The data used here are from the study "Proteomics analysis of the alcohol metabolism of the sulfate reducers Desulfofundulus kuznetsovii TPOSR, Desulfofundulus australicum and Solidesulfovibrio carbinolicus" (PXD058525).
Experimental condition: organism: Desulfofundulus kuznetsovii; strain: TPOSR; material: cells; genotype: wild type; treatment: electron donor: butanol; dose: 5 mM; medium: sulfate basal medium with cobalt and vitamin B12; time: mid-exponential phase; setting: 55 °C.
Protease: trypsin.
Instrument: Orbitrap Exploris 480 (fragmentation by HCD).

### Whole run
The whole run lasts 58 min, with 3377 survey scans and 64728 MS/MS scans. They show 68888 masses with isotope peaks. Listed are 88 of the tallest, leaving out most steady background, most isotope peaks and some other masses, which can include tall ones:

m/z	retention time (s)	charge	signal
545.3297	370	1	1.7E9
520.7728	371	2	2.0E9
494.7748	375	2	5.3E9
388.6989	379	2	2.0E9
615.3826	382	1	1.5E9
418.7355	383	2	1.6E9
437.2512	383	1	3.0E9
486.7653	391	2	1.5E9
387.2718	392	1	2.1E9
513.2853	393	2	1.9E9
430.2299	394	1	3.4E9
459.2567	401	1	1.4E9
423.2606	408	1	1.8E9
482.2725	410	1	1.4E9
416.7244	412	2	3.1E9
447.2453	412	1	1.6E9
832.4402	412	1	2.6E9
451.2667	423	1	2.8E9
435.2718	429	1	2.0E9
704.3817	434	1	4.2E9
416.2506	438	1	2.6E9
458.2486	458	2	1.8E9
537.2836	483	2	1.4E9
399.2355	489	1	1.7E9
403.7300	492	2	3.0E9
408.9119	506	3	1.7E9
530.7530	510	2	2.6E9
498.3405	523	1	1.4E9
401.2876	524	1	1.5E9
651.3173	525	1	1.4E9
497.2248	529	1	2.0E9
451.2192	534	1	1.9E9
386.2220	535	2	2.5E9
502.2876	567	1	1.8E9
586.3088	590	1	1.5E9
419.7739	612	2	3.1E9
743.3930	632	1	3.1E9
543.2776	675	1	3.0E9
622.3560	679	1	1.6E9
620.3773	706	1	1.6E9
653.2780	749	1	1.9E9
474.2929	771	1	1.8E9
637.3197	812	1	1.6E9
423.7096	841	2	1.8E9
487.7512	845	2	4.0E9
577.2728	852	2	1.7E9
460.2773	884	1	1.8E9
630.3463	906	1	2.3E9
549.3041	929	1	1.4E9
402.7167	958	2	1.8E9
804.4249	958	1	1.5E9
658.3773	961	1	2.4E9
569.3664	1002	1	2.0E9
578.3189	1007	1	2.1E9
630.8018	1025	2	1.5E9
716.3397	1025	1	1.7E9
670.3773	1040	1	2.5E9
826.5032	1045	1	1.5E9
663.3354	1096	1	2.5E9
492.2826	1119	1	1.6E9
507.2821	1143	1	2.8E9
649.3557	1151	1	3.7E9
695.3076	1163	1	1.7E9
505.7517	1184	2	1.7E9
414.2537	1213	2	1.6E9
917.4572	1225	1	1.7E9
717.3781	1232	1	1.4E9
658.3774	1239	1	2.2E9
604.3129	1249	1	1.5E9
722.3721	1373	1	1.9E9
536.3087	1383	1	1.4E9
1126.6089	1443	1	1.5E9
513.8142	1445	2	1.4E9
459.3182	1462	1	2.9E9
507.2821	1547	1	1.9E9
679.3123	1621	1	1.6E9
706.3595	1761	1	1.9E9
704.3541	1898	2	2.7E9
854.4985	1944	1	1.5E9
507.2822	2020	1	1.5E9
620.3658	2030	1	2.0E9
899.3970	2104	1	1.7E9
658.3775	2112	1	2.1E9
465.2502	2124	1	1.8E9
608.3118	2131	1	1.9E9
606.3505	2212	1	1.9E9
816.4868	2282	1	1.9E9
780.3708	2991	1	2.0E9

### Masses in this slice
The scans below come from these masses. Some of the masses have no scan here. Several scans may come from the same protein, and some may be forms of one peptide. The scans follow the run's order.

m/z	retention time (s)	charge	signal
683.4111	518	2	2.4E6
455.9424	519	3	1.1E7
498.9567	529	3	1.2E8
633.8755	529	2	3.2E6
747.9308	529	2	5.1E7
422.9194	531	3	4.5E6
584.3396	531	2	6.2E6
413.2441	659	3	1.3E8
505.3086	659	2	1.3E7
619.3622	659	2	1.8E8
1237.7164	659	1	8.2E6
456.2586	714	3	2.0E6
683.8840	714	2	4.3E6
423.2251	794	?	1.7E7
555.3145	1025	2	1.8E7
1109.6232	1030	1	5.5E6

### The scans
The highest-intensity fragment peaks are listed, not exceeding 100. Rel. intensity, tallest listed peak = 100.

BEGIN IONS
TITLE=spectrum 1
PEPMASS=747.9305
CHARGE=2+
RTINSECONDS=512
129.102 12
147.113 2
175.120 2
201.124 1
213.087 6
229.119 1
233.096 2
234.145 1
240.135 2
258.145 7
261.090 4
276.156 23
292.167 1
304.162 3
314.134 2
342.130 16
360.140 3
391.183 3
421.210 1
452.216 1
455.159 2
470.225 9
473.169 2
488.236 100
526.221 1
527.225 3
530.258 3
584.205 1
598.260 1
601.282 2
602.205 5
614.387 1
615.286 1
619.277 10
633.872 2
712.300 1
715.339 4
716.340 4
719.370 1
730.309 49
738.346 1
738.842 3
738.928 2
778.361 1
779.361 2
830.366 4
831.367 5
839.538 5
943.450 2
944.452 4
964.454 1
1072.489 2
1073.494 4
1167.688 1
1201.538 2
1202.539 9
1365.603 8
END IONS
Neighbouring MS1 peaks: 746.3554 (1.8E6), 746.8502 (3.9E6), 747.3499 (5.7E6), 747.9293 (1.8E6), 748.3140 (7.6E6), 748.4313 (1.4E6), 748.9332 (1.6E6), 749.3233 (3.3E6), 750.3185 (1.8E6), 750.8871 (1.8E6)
Suggested sequence: EVVDNVPKPIKEK (fairly confident)
Peak identities: 129.102: y(1)-H2O; 147.113: y(1); 201.124: a(2); 229.119: b(2); 258.145: y(2)-H2O; 276.156: y(2); 614.387: y(5); 633.872: y(11)++; 738.928: p-H2O++; 839.538: y(7); 1167.688: y(10)

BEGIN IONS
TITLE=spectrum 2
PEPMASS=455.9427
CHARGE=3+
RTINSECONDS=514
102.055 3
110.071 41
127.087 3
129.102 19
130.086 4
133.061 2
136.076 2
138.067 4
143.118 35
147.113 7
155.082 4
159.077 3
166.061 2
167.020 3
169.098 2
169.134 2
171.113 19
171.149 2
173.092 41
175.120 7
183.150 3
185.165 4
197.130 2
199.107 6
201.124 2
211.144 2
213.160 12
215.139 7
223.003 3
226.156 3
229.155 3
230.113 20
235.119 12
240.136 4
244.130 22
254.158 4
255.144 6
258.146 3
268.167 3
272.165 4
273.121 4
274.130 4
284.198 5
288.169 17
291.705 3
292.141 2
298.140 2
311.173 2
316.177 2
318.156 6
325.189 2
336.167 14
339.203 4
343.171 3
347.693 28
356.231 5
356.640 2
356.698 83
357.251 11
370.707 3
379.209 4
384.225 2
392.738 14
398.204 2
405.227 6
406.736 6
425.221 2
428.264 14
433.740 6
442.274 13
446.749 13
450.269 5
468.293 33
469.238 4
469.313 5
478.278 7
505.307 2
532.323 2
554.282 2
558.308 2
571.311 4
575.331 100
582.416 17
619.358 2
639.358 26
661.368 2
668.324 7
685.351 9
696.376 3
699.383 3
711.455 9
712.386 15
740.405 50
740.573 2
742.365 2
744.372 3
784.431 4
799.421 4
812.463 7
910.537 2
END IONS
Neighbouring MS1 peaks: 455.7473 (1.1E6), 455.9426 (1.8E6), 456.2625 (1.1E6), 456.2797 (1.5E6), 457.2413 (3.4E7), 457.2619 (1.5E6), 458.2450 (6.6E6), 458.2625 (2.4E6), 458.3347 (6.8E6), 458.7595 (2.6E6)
Suggested sequence: KEVVDNVPKPIK (fairly confident)
Peak identities: 102.055: imm. E; 129.102: y(1)-H2O; 130.086: y(1)-NH3; 147.113: y(1); 240.136: b(2)-H2O; 258.146: b(2); 291.705: y(5)++; 339.203: b(3)-H2O; 357.251: y(3); 450.269: p-NH3+++; 505.307: y(9)++; 554.282: b(5)-NH3; 571.311: b(5); 619.358: y(11)++; 668.324: b(6)-NH3; 685.351: b(6); 784.431: b(7); 910.537: y(8)

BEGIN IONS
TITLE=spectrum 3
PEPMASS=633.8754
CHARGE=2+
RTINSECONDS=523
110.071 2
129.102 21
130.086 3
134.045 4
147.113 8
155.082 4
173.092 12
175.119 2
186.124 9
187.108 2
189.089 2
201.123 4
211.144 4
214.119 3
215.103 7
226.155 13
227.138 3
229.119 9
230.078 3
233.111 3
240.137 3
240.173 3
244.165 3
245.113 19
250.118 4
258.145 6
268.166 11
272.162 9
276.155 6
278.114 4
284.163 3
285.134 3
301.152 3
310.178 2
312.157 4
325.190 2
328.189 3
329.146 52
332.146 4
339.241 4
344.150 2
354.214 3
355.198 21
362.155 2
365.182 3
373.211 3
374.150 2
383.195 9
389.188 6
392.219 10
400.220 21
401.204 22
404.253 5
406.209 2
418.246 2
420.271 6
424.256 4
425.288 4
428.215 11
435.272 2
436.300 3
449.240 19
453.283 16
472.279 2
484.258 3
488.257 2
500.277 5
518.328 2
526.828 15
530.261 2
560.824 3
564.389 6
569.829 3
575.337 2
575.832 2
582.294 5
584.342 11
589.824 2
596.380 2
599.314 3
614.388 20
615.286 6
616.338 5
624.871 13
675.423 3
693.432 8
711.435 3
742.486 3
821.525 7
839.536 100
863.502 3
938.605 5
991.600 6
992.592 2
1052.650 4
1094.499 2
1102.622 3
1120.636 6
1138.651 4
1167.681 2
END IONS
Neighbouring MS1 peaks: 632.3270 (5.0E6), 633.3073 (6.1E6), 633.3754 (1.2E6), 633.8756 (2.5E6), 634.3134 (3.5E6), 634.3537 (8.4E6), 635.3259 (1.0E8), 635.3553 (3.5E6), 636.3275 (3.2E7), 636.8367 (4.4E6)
Compared with scan 1, this peptide measures about 228.11 Da lighter. The two peak together, so the shorter may have broken off the longer in the ion source. The peaks in common include scan 1's y(1), y(2), y(5), y(7) and y(10).
Suggested sequence: VDNVPKPIKEK (confident)
Peak identities: 129.102: y(1)-H2O; 130.086: y(1)-NH3; 147.113: y(1); 186.124: int(NV-CO); 187.108: a(2); 211.144: int(PI); 214.119: int(NV); 215.103: b(2); 226.155: int(PK); 230.078: int(DN); 258.145: y(2)-H2O; 276.155: y(2); 301.152: a(3); 329.146: b(3); 339.241: int(KPI); 400.220: a(4); 404.253: y(3); 420.271: y(7)++; 428.215: b(4); 526.828: y(9)++; 560.824: b(10)++; 564.389: int(PKPIK); 575.337: y(10)-H2O++; 575.832: y(10)-NH3++; 584.342: y(10)++; 596.380: y(5)-H2O; 614.388: y(5); 624.871: p-H2O++; 693.432: int(PKPIKE); 742.486: y(6); 821.525: y(7)-H2O; 839.536: y(7); 863.502: b(8); 938.605: y(8); 991.600: b(9); 1052.650: y(9); 1102.622: b(10)-H2O; 1120.636: b(10); 1167.681: y(10)

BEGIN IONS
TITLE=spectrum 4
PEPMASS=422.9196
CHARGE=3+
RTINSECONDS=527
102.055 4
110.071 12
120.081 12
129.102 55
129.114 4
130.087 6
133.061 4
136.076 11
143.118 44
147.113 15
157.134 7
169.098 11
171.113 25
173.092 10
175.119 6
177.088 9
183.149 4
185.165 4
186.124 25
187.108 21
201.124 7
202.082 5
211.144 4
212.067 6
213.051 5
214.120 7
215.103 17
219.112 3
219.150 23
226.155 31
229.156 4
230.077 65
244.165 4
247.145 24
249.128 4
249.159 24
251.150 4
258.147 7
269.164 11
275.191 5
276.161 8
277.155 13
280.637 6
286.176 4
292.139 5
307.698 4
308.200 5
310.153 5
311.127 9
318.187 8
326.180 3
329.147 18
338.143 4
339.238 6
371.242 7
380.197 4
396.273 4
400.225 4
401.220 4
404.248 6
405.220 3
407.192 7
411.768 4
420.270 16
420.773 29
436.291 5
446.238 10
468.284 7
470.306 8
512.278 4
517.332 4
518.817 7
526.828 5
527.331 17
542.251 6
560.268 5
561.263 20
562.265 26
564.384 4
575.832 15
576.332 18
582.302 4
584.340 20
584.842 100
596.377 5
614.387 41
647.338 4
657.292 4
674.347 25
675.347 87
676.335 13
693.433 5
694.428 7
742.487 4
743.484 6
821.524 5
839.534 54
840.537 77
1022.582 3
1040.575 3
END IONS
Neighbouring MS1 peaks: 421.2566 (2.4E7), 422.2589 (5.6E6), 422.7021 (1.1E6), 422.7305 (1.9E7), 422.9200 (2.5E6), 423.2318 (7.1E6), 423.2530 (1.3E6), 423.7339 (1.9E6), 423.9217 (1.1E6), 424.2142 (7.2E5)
The same neutral mass as scan 3, in a different charge state and at about the same time. Recurring here: that scan's y(1), y(3), y(5), y(6), y(7), y(7)++, y(9)++ and y(10)++.
Suggested sequence: VDNVPKPIKEK (confident)
Peak identities: 102.055: imm. E; 129.102: y(1)-H2O; 130.087: y(1)-NH3; 147.113: y(1); 187.108: a(2); 215.103: b(2); 258.147: y(2)-H2O; 307.698: y(5)++; 329.147: b(3); 404.248: y(3); 420.270: y(7)++; 517.332: y(4); 526.828: y(9)++; 575.832: y(10)-NH3++; 576.332: y(10)-NH3++ iso1; 584.340: y(10)++; 596.377: y(5)-H2O; 614.387: y(5); 742.487: y(6); 821.524: y(7)-H2O; 839.534: y(7)

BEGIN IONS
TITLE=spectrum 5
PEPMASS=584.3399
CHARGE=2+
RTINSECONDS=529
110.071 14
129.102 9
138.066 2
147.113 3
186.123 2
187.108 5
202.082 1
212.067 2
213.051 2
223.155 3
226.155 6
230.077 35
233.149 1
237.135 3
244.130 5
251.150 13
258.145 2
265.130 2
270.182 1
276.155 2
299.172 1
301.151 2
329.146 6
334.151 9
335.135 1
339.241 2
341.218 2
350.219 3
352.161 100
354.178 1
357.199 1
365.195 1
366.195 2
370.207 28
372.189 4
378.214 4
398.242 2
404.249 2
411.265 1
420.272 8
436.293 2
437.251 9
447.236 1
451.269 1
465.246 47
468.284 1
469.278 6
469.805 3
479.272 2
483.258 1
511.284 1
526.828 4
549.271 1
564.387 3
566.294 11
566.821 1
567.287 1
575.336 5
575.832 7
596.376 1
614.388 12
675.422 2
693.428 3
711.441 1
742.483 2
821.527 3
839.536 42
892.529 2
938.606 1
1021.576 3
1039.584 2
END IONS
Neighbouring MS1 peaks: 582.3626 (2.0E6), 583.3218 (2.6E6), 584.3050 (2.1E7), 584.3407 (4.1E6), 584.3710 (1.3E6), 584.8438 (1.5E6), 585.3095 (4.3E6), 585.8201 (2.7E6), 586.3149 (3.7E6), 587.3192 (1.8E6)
Relative to scan 3, the neutral mass is about 99.07 Da lighter. Recurring here: scan 3's y(2), y(3), y(5), y(6), y(7), y(7)++, y(8) and y(9)++. Shifted by that mass, divided by the ion's charge: scan 3's b(3) to 230.077 (b(2) here), b(4) to 329.146 (b(3) here), b(9) to 892.529 (b(8) here), b(10) to 1021.576 (b(9) here), b(10)++ to 511.284 (b(9)++ here).
Suggested sequence: DNVPKPIKEK (confident)
Peak identities: 129.102: y(1)-H2O; 147.113: y(1); 202.082: a(2); 212.067: b(2)-H2O; 213.051: b(2)-NH3; 230.077: b(2); 258.145: y(2)-H2O; 276.155: y(2); 301.151: a(3); 329.146: b(3); 339.241: int(KPI); 404.249: y(3); 411.265: y(7)-H2O++; 420.272: y(7)++; 436.293: int(PKPI); 468.284: int(PIKE); 469.805: y(8)++; 511.284: b(9)++; 526.828: y(9)++; 564.387: int(PKPIK); 575.336: p-H2O++; 575.832: p-NH3++; 596.376: y(5)-H2O; 614.388: y(5); 693.428: int(PKPIKE); 742.483: y(6); 821.527: y(7)-H2O; 839.536: y(7); 892.529: b(8); 938.606: y(8); 1021.576: b(9)

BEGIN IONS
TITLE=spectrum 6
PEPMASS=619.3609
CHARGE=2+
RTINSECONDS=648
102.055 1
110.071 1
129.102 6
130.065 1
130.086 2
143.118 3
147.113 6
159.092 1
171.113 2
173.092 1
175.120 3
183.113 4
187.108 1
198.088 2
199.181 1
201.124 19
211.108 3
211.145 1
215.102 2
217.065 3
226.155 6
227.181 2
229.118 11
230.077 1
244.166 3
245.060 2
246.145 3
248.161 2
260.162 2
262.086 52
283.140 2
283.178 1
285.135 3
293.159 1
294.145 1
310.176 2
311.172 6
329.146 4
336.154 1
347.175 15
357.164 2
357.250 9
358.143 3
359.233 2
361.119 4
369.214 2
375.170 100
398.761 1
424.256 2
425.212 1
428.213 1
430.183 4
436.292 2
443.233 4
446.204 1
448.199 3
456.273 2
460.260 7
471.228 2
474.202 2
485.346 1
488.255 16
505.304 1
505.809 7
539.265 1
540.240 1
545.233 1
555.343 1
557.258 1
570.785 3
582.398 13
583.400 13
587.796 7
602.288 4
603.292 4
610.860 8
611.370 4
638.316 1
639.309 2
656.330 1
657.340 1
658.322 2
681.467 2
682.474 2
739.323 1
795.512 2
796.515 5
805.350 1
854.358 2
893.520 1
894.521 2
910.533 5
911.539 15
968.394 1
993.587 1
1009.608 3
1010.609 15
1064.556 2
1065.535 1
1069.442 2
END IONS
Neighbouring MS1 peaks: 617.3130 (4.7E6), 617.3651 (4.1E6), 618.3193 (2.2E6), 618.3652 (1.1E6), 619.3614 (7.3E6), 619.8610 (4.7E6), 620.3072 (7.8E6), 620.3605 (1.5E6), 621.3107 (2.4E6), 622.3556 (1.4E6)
Relative to scan 2, this peptide measures about 128.10 Da lighter. The peaks in common include scan 2's y(1), y(3), y(8) and y(9)++. Shifted by that mass: scan 2's b(6) to 557.258 (b(5) here), b(7) to 656.330 (b(6) here).
Suggested sequence: EVVDNVPKPIK (confident)
Peak identities: 102.055: a(1); 129.102: y(1)-H2O; 130.086: y(1)-NH3; 147.113: y(1); 201.124: a(2); 211.108: b(2)-H2O; 229.118: b(2); 310.176: b(3)-H2O; 357.250: y(3); 485.346: y(4); 505.304: y(9)++; 557.258: b(5); 582.398: y(5); 638.316: b(6)-H2O; 656.330: b(6); 681.467: y(6); 795.512: y(7); 893.520: y(8)-NH3; 910.533: y(8); 1009.608: y(9)

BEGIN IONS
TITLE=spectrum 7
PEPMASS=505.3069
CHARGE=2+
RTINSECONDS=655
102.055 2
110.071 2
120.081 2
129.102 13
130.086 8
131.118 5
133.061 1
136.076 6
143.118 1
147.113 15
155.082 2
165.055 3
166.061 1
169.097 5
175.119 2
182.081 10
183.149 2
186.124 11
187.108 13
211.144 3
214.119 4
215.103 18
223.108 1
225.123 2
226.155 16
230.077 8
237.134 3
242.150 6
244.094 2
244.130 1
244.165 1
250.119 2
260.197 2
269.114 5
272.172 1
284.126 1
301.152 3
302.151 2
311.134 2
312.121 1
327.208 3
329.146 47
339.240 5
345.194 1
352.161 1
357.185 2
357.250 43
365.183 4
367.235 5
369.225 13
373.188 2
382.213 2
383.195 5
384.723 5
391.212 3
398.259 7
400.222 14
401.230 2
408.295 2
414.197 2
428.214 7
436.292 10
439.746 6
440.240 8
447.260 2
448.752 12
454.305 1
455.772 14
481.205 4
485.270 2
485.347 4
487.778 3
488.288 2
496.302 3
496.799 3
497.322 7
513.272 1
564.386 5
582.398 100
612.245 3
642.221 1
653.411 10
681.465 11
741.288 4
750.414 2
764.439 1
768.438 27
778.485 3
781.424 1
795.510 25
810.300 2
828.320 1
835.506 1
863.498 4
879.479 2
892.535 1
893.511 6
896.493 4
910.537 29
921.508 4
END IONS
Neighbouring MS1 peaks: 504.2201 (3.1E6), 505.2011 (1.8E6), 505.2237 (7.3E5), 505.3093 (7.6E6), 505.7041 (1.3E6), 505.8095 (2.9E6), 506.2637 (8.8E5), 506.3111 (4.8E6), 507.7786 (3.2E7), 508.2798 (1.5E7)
Relative to scan 6, the neutral mass is about 228.11 Da lighter. The two peak together, so the shorter may have broken off the longer in the ion source. Shared peaks include that scan's y(1), y(3), y(4), y(5), y(6), y(7) and y(8). Moved by the same mass: that scan's b(5) to 329.146 (b(3) here), b(6) to 428.214 (b(4) here).
Suggested sequence: VDNVPKPIK (confident)
Peak identities: 129.102: y(1)-H2O; 130.086: y(1)-NH3; 147.113: y(1); 183.149: int(PI-CO); 186.124: int(NV-CO); 187.108: a(2); 211.144: int(PI); 214.119: int(NV); 215.103: b(2); 226.155: int(PK); 230.077: int(DN); 260.197: y(2); 301.152: a(3); 311.134: b(3)-H2O; 312.121: b(3)-NH3; 329.146: b(3); 339.240: y(3)-H2O; 357.250: y(3); 398.259: y(7)++; 400.222: a(4); 428.214: b(4); 436.292: int(PKPI); 447.260: y(8)-NH3++; 455.772: y(8)++; 485.347: y(4); 496.302: p-H2O++; 582.398: y(5); 681.465: y(6); 750.414: b(7); 778.485: y(7)-NH3; 795.510: y(7); 835.506: a(8); 863.498: b(8); 893.511: y(8)-NH3; 910.537: y(8)

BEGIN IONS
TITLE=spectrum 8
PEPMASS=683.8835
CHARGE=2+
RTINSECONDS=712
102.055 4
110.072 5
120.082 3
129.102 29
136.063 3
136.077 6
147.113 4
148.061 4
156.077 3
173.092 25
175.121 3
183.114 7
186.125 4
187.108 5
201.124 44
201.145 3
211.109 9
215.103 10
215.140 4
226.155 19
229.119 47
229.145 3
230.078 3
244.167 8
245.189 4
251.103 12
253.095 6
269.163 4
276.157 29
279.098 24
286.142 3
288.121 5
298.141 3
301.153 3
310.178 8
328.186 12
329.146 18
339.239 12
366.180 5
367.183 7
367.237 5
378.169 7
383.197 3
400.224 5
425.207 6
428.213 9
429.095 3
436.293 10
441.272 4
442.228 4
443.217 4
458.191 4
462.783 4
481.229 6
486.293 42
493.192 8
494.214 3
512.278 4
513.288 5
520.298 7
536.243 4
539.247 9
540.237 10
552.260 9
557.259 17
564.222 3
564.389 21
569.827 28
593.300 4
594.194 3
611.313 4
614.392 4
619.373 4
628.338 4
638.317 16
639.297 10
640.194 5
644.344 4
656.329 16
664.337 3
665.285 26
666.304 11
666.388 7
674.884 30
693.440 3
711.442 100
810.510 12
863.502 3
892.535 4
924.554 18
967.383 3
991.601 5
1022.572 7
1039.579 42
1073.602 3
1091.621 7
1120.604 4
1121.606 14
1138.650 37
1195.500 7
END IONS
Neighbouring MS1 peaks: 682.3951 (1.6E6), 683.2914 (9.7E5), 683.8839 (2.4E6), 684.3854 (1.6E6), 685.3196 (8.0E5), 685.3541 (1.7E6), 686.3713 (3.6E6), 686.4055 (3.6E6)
Against scan 1, this peptide measures about 128.09 Da lighter. Shared peaks include scan 1's b(2). Moved by the same mass, divided by the ion's charge: that scan's y(2) to 148.061 (y(1) here), y(5) to 486.293 (y(4) here), y(7) to 711.442 (y(6) here), y(10) to 1039.579 (y(9) here), y(11)++ to 569.827 (y(10)++ here).
Suggested sequence: EVVDNVPKPIKE (confident)
Peak identities: 102.055: a(1); 148.061: y(1); 187.108: int(VD-CO); 201.124: a(2); 211.109: b(2)-H2O; 215.103: int(VD); 226.155: int(PK); 229.119: b(2); 230.078: int(DN); 276.157: y(2); 310.178: b(3)-H2O; 328.186: b(3); 329.146: int(VDN); 339.239: int(KPI); 425.207: b(4)-H2O; 428.213: int(VVDN); 436.293: int(PKPI); 443.217: b(4); 462.783: y(8)++; 486.293: y(4); 520.298: y(9)++; 539.247: b(5)-H2O; 540.237: b(5)-NH3; 557.259: b(5); 564.389: int(PKPIK); 569.827: y(10)++; 614.392: y(5); 619.373: y(11)++; 638.317: b(6)-H2O; 639.297: b(6)-NH3; 656.329: b(6); 674.884: p-H2O++; 693.440: y(6)-H2O; 711.442: y(6); 810.510: y(7); 924.554: y(8); 1022.572: y(9)-NH3; 1039.579: y(9); 1073.602: b(10)-H2O; 1091.621: b(10); 1121.606: y(10)-NH3; 1138.650: y(10)

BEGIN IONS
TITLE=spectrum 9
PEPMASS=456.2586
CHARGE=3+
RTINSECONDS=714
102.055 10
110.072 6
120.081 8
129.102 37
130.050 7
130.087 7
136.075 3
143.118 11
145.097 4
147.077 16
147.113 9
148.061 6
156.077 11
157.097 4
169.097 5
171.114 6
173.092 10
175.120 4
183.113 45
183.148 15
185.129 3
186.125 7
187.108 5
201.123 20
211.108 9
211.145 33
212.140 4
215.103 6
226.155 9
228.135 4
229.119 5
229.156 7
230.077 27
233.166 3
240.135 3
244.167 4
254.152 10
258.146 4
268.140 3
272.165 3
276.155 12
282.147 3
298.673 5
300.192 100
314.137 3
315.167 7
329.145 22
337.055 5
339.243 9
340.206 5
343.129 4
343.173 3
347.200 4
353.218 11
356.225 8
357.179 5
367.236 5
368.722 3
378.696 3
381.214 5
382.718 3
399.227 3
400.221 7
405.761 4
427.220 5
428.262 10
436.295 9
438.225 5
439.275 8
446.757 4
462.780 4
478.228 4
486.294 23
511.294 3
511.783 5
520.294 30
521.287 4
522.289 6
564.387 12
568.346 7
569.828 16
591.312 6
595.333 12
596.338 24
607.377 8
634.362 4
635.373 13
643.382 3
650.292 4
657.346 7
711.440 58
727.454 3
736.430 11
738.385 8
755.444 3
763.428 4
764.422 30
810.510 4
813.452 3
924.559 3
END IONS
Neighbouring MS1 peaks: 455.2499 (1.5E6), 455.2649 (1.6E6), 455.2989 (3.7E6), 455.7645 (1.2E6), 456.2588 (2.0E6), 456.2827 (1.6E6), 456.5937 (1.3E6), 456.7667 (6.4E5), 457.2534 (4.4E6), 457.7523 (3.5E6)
The same neutral mass as scan 8, in a different charge state and at about the same time. The peaks in common include that scan's y(2), y(4), y(6), y(7), y(8), y(8)++, y(9)++ and y(10)++.
Suggested sequence: EVVDNVPKPIKE (confident)
Peak identities: 102.055: a(1); 130.050: y(1)-H2O; 148.061: y(1); 201.123: a(2); 211.108: b(2)-H2O; 229.119: b(2); 258.146: y(2)-H2O; 276.155: y(2); 300.192: a(3); 329.145: int(VDN); 339.243: int(KPI); 347.200: y(9)+++; 356.225: y(6)++; 405.761: y(7)++; 436.295: int(PKPI); 462.780: y(8)++; 486.294: y(4); 511.294: y(9)-H2O++; 511.783: y(9)-NH3++; 520.294: y(9)++; 564.387: int(PKPIK); 569.828: y(10)++; 711.440: y(6); 810.510: y(7); 924.559: y(8)

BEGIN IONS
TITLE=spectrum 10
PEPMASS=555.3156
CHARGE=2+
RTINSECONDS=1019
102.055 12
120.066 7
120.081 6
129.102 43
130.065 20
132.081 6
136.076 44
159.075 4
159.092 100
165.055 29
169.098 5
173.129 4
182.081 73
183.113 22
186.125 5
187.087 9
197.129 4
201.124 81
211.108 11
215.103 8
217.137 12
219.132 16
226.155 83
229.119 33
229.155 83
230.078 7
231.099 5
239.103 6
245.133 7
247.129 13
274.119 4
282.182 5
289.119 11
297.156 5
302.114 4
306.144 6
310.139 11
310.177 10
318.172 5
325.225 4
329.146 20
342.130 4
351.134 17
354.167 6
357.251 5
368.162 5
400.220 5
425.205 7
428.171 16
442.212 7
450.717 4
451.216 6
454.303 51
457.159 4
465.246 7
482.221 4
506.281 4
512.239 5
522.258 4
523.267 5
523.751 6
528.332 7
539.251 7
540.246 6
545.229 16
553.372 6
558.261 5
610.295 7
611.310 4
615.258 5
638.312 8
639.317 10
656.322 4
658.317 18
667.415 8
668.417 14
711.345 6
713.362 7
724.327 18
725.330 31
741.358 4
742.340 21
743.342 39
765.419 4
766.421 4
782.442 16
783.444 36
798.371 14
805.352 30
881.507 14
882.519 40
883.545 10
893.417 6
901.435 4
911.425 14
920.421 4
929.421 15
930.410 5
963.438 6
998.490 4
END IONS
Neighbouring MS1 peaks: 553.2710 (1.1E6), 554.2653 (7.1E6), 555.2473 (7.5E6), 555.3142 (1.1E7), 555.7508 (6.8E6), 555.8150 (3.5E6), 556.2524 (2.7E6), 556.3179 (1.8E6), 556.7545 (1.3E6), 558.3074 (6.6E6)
Compared with scan 6, this peptide measures about 128.09 Da lighter. Shared peaks include that scan's b(2) and b(6). Shifted by that mass: scan 6's y(3) to 229.155 (y(2) here), y(4) to 357.251 (y(3) here), y(5) to 454.303 (y(4) here), y(6) to 553.372 (y(5) here), y(7) to 667.415 (y(6) here).
Suggested sequence: EVVDNVPKPI (confident)
Peak identities: 102.055: a(1); 201.124: a(2); 211.108: b(2)-H2O; 229.119: b(2); 229.155: y(2); 310.177: b(3)-H2O; 325.225: int(VPK); 329.146: int(VDN); 357.251: y(3); 425.205: b(4)-H2O; 454.303: y(4); 539.251: b(5)-H2O; 553.372: y(5); 638.312: b(6)-H2O; 656.322: b(6); 667.415: y(6); 765.419: y(7)-NH3; 782.442: y(7); 881.507: y(8)

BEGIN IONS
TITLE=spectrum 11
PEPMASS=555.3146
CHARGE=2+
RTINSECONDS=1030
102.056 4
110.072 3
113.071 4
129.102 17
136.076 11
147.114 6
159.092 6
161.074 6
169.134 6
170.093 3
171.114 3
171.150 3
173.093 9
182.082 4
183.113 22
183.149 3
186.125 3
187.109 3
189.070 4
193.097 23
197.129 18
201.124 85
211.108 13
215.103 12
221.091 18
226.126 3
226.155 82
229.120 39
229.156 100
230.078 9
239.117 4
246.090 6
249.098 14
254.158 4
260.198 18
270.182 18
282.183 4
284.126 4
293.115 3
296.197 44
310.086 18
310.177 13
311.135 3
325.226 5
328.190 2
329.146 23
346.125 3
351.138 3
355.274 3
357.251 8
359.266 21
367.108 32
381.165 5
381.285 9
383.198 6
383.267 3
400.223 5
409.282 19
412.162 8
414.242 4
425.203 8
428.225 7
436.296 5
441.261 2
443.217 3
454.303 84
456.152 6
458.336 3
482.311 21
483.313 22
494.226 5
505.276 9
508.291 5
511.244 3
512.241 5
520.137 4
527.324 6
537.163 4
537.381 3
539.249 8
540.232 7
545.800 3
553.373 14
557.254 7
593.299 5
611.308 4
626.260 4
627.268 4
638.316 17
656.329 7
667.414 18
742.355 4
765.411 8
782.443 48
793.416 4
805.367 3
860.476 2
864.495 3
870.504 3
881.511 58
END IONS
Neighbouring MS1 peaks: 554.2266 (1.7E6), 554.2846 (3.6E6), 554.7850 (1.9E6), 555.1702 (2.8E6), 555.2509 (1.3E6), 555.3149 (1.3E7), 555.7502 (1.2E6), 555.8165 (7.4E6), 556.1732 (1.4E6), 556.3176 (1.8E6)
The same precursor as scan 10 and at about the same time. Shared peaks include that scan's b(6), y(2), y(3), y(4), y(5), y(6), y(7) and y(8).
Suggested sequence: EVVDNVPKPI (confident)
Peak identities: 102.056: a(1); 169.134: int(VP-CO); 187.109: int(VD-CO); 197.129: int(VP); 201.124: a(2); 211.108: b(2)-H2O; 215.103: int(VD); 226.155: int(PK); 229.120: b(2); 229.156: y(2); 230.078: int(DN); 310.177: b(3)-H2O; 325.226: int(VPK); 328.190: b(3); 329.146: int(VDN); 357.251: y(3); 425.203: b(4)-H2O; 436.296: y(4)-H2O; 441.261: y(8)++; 443.217: b(4); 454.303: y(4); 539.249: b(5)-H2O; 540.232: b(5)-NH3; 553.373: y(5); 557.254: b(5); 638.316: b(6)-H2O; 656.329: b(6); 667.414: y(6); 765.411: y(7)-NH3; 782.443: y(7); 864.495: y(8)-NH3; 881.511: y(8)

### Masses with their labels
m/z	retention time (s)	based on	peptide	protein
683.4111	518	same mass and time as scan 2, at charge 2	KEVVDNVPKPIK	rplL
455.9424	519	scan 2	KEVVDNVPKPIK	rplL
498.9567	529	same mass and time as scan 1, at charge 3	EVVDNVPKPIKEK	rplL
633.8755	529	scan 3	VDNVPKPIKEK	rplL
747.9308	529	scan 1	EVVDNVPKPIKEK	rplL
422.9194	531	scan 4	VDNVPKPIKEK	rplL
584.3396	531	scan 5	DNVPKPIKEK	rplL
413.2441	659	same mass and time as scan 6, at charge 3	EVVDNVPKPIK	rplL
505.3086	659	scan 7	VDNVPKPIK	rplL
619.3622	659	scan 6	EVVDNVPKPIK	rplL
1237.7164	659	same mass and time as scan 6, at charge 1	EVVDNVPKPIK	rplL
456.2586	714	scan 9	EVVDNVPKPIKE	rplL
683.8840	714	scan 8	EVVDNVPKPIKE	rplL
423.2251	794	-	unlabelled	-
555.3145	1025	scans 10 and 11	EVVDNVPKPI	rplL
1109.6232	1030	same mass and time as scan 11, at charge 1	EVVDNVPKPI	rplL

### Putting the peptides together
- Scans 1, 2, 3, 4, 5, 6, 7, 8, 9, 10 and 11: 8 peptides of Large ribosomal subunit protein bL12 (rplL, A0A1M6LZB9, Desulfofundulus thermosubterraneus). These scans cover residues 92-105 of its 128 residues.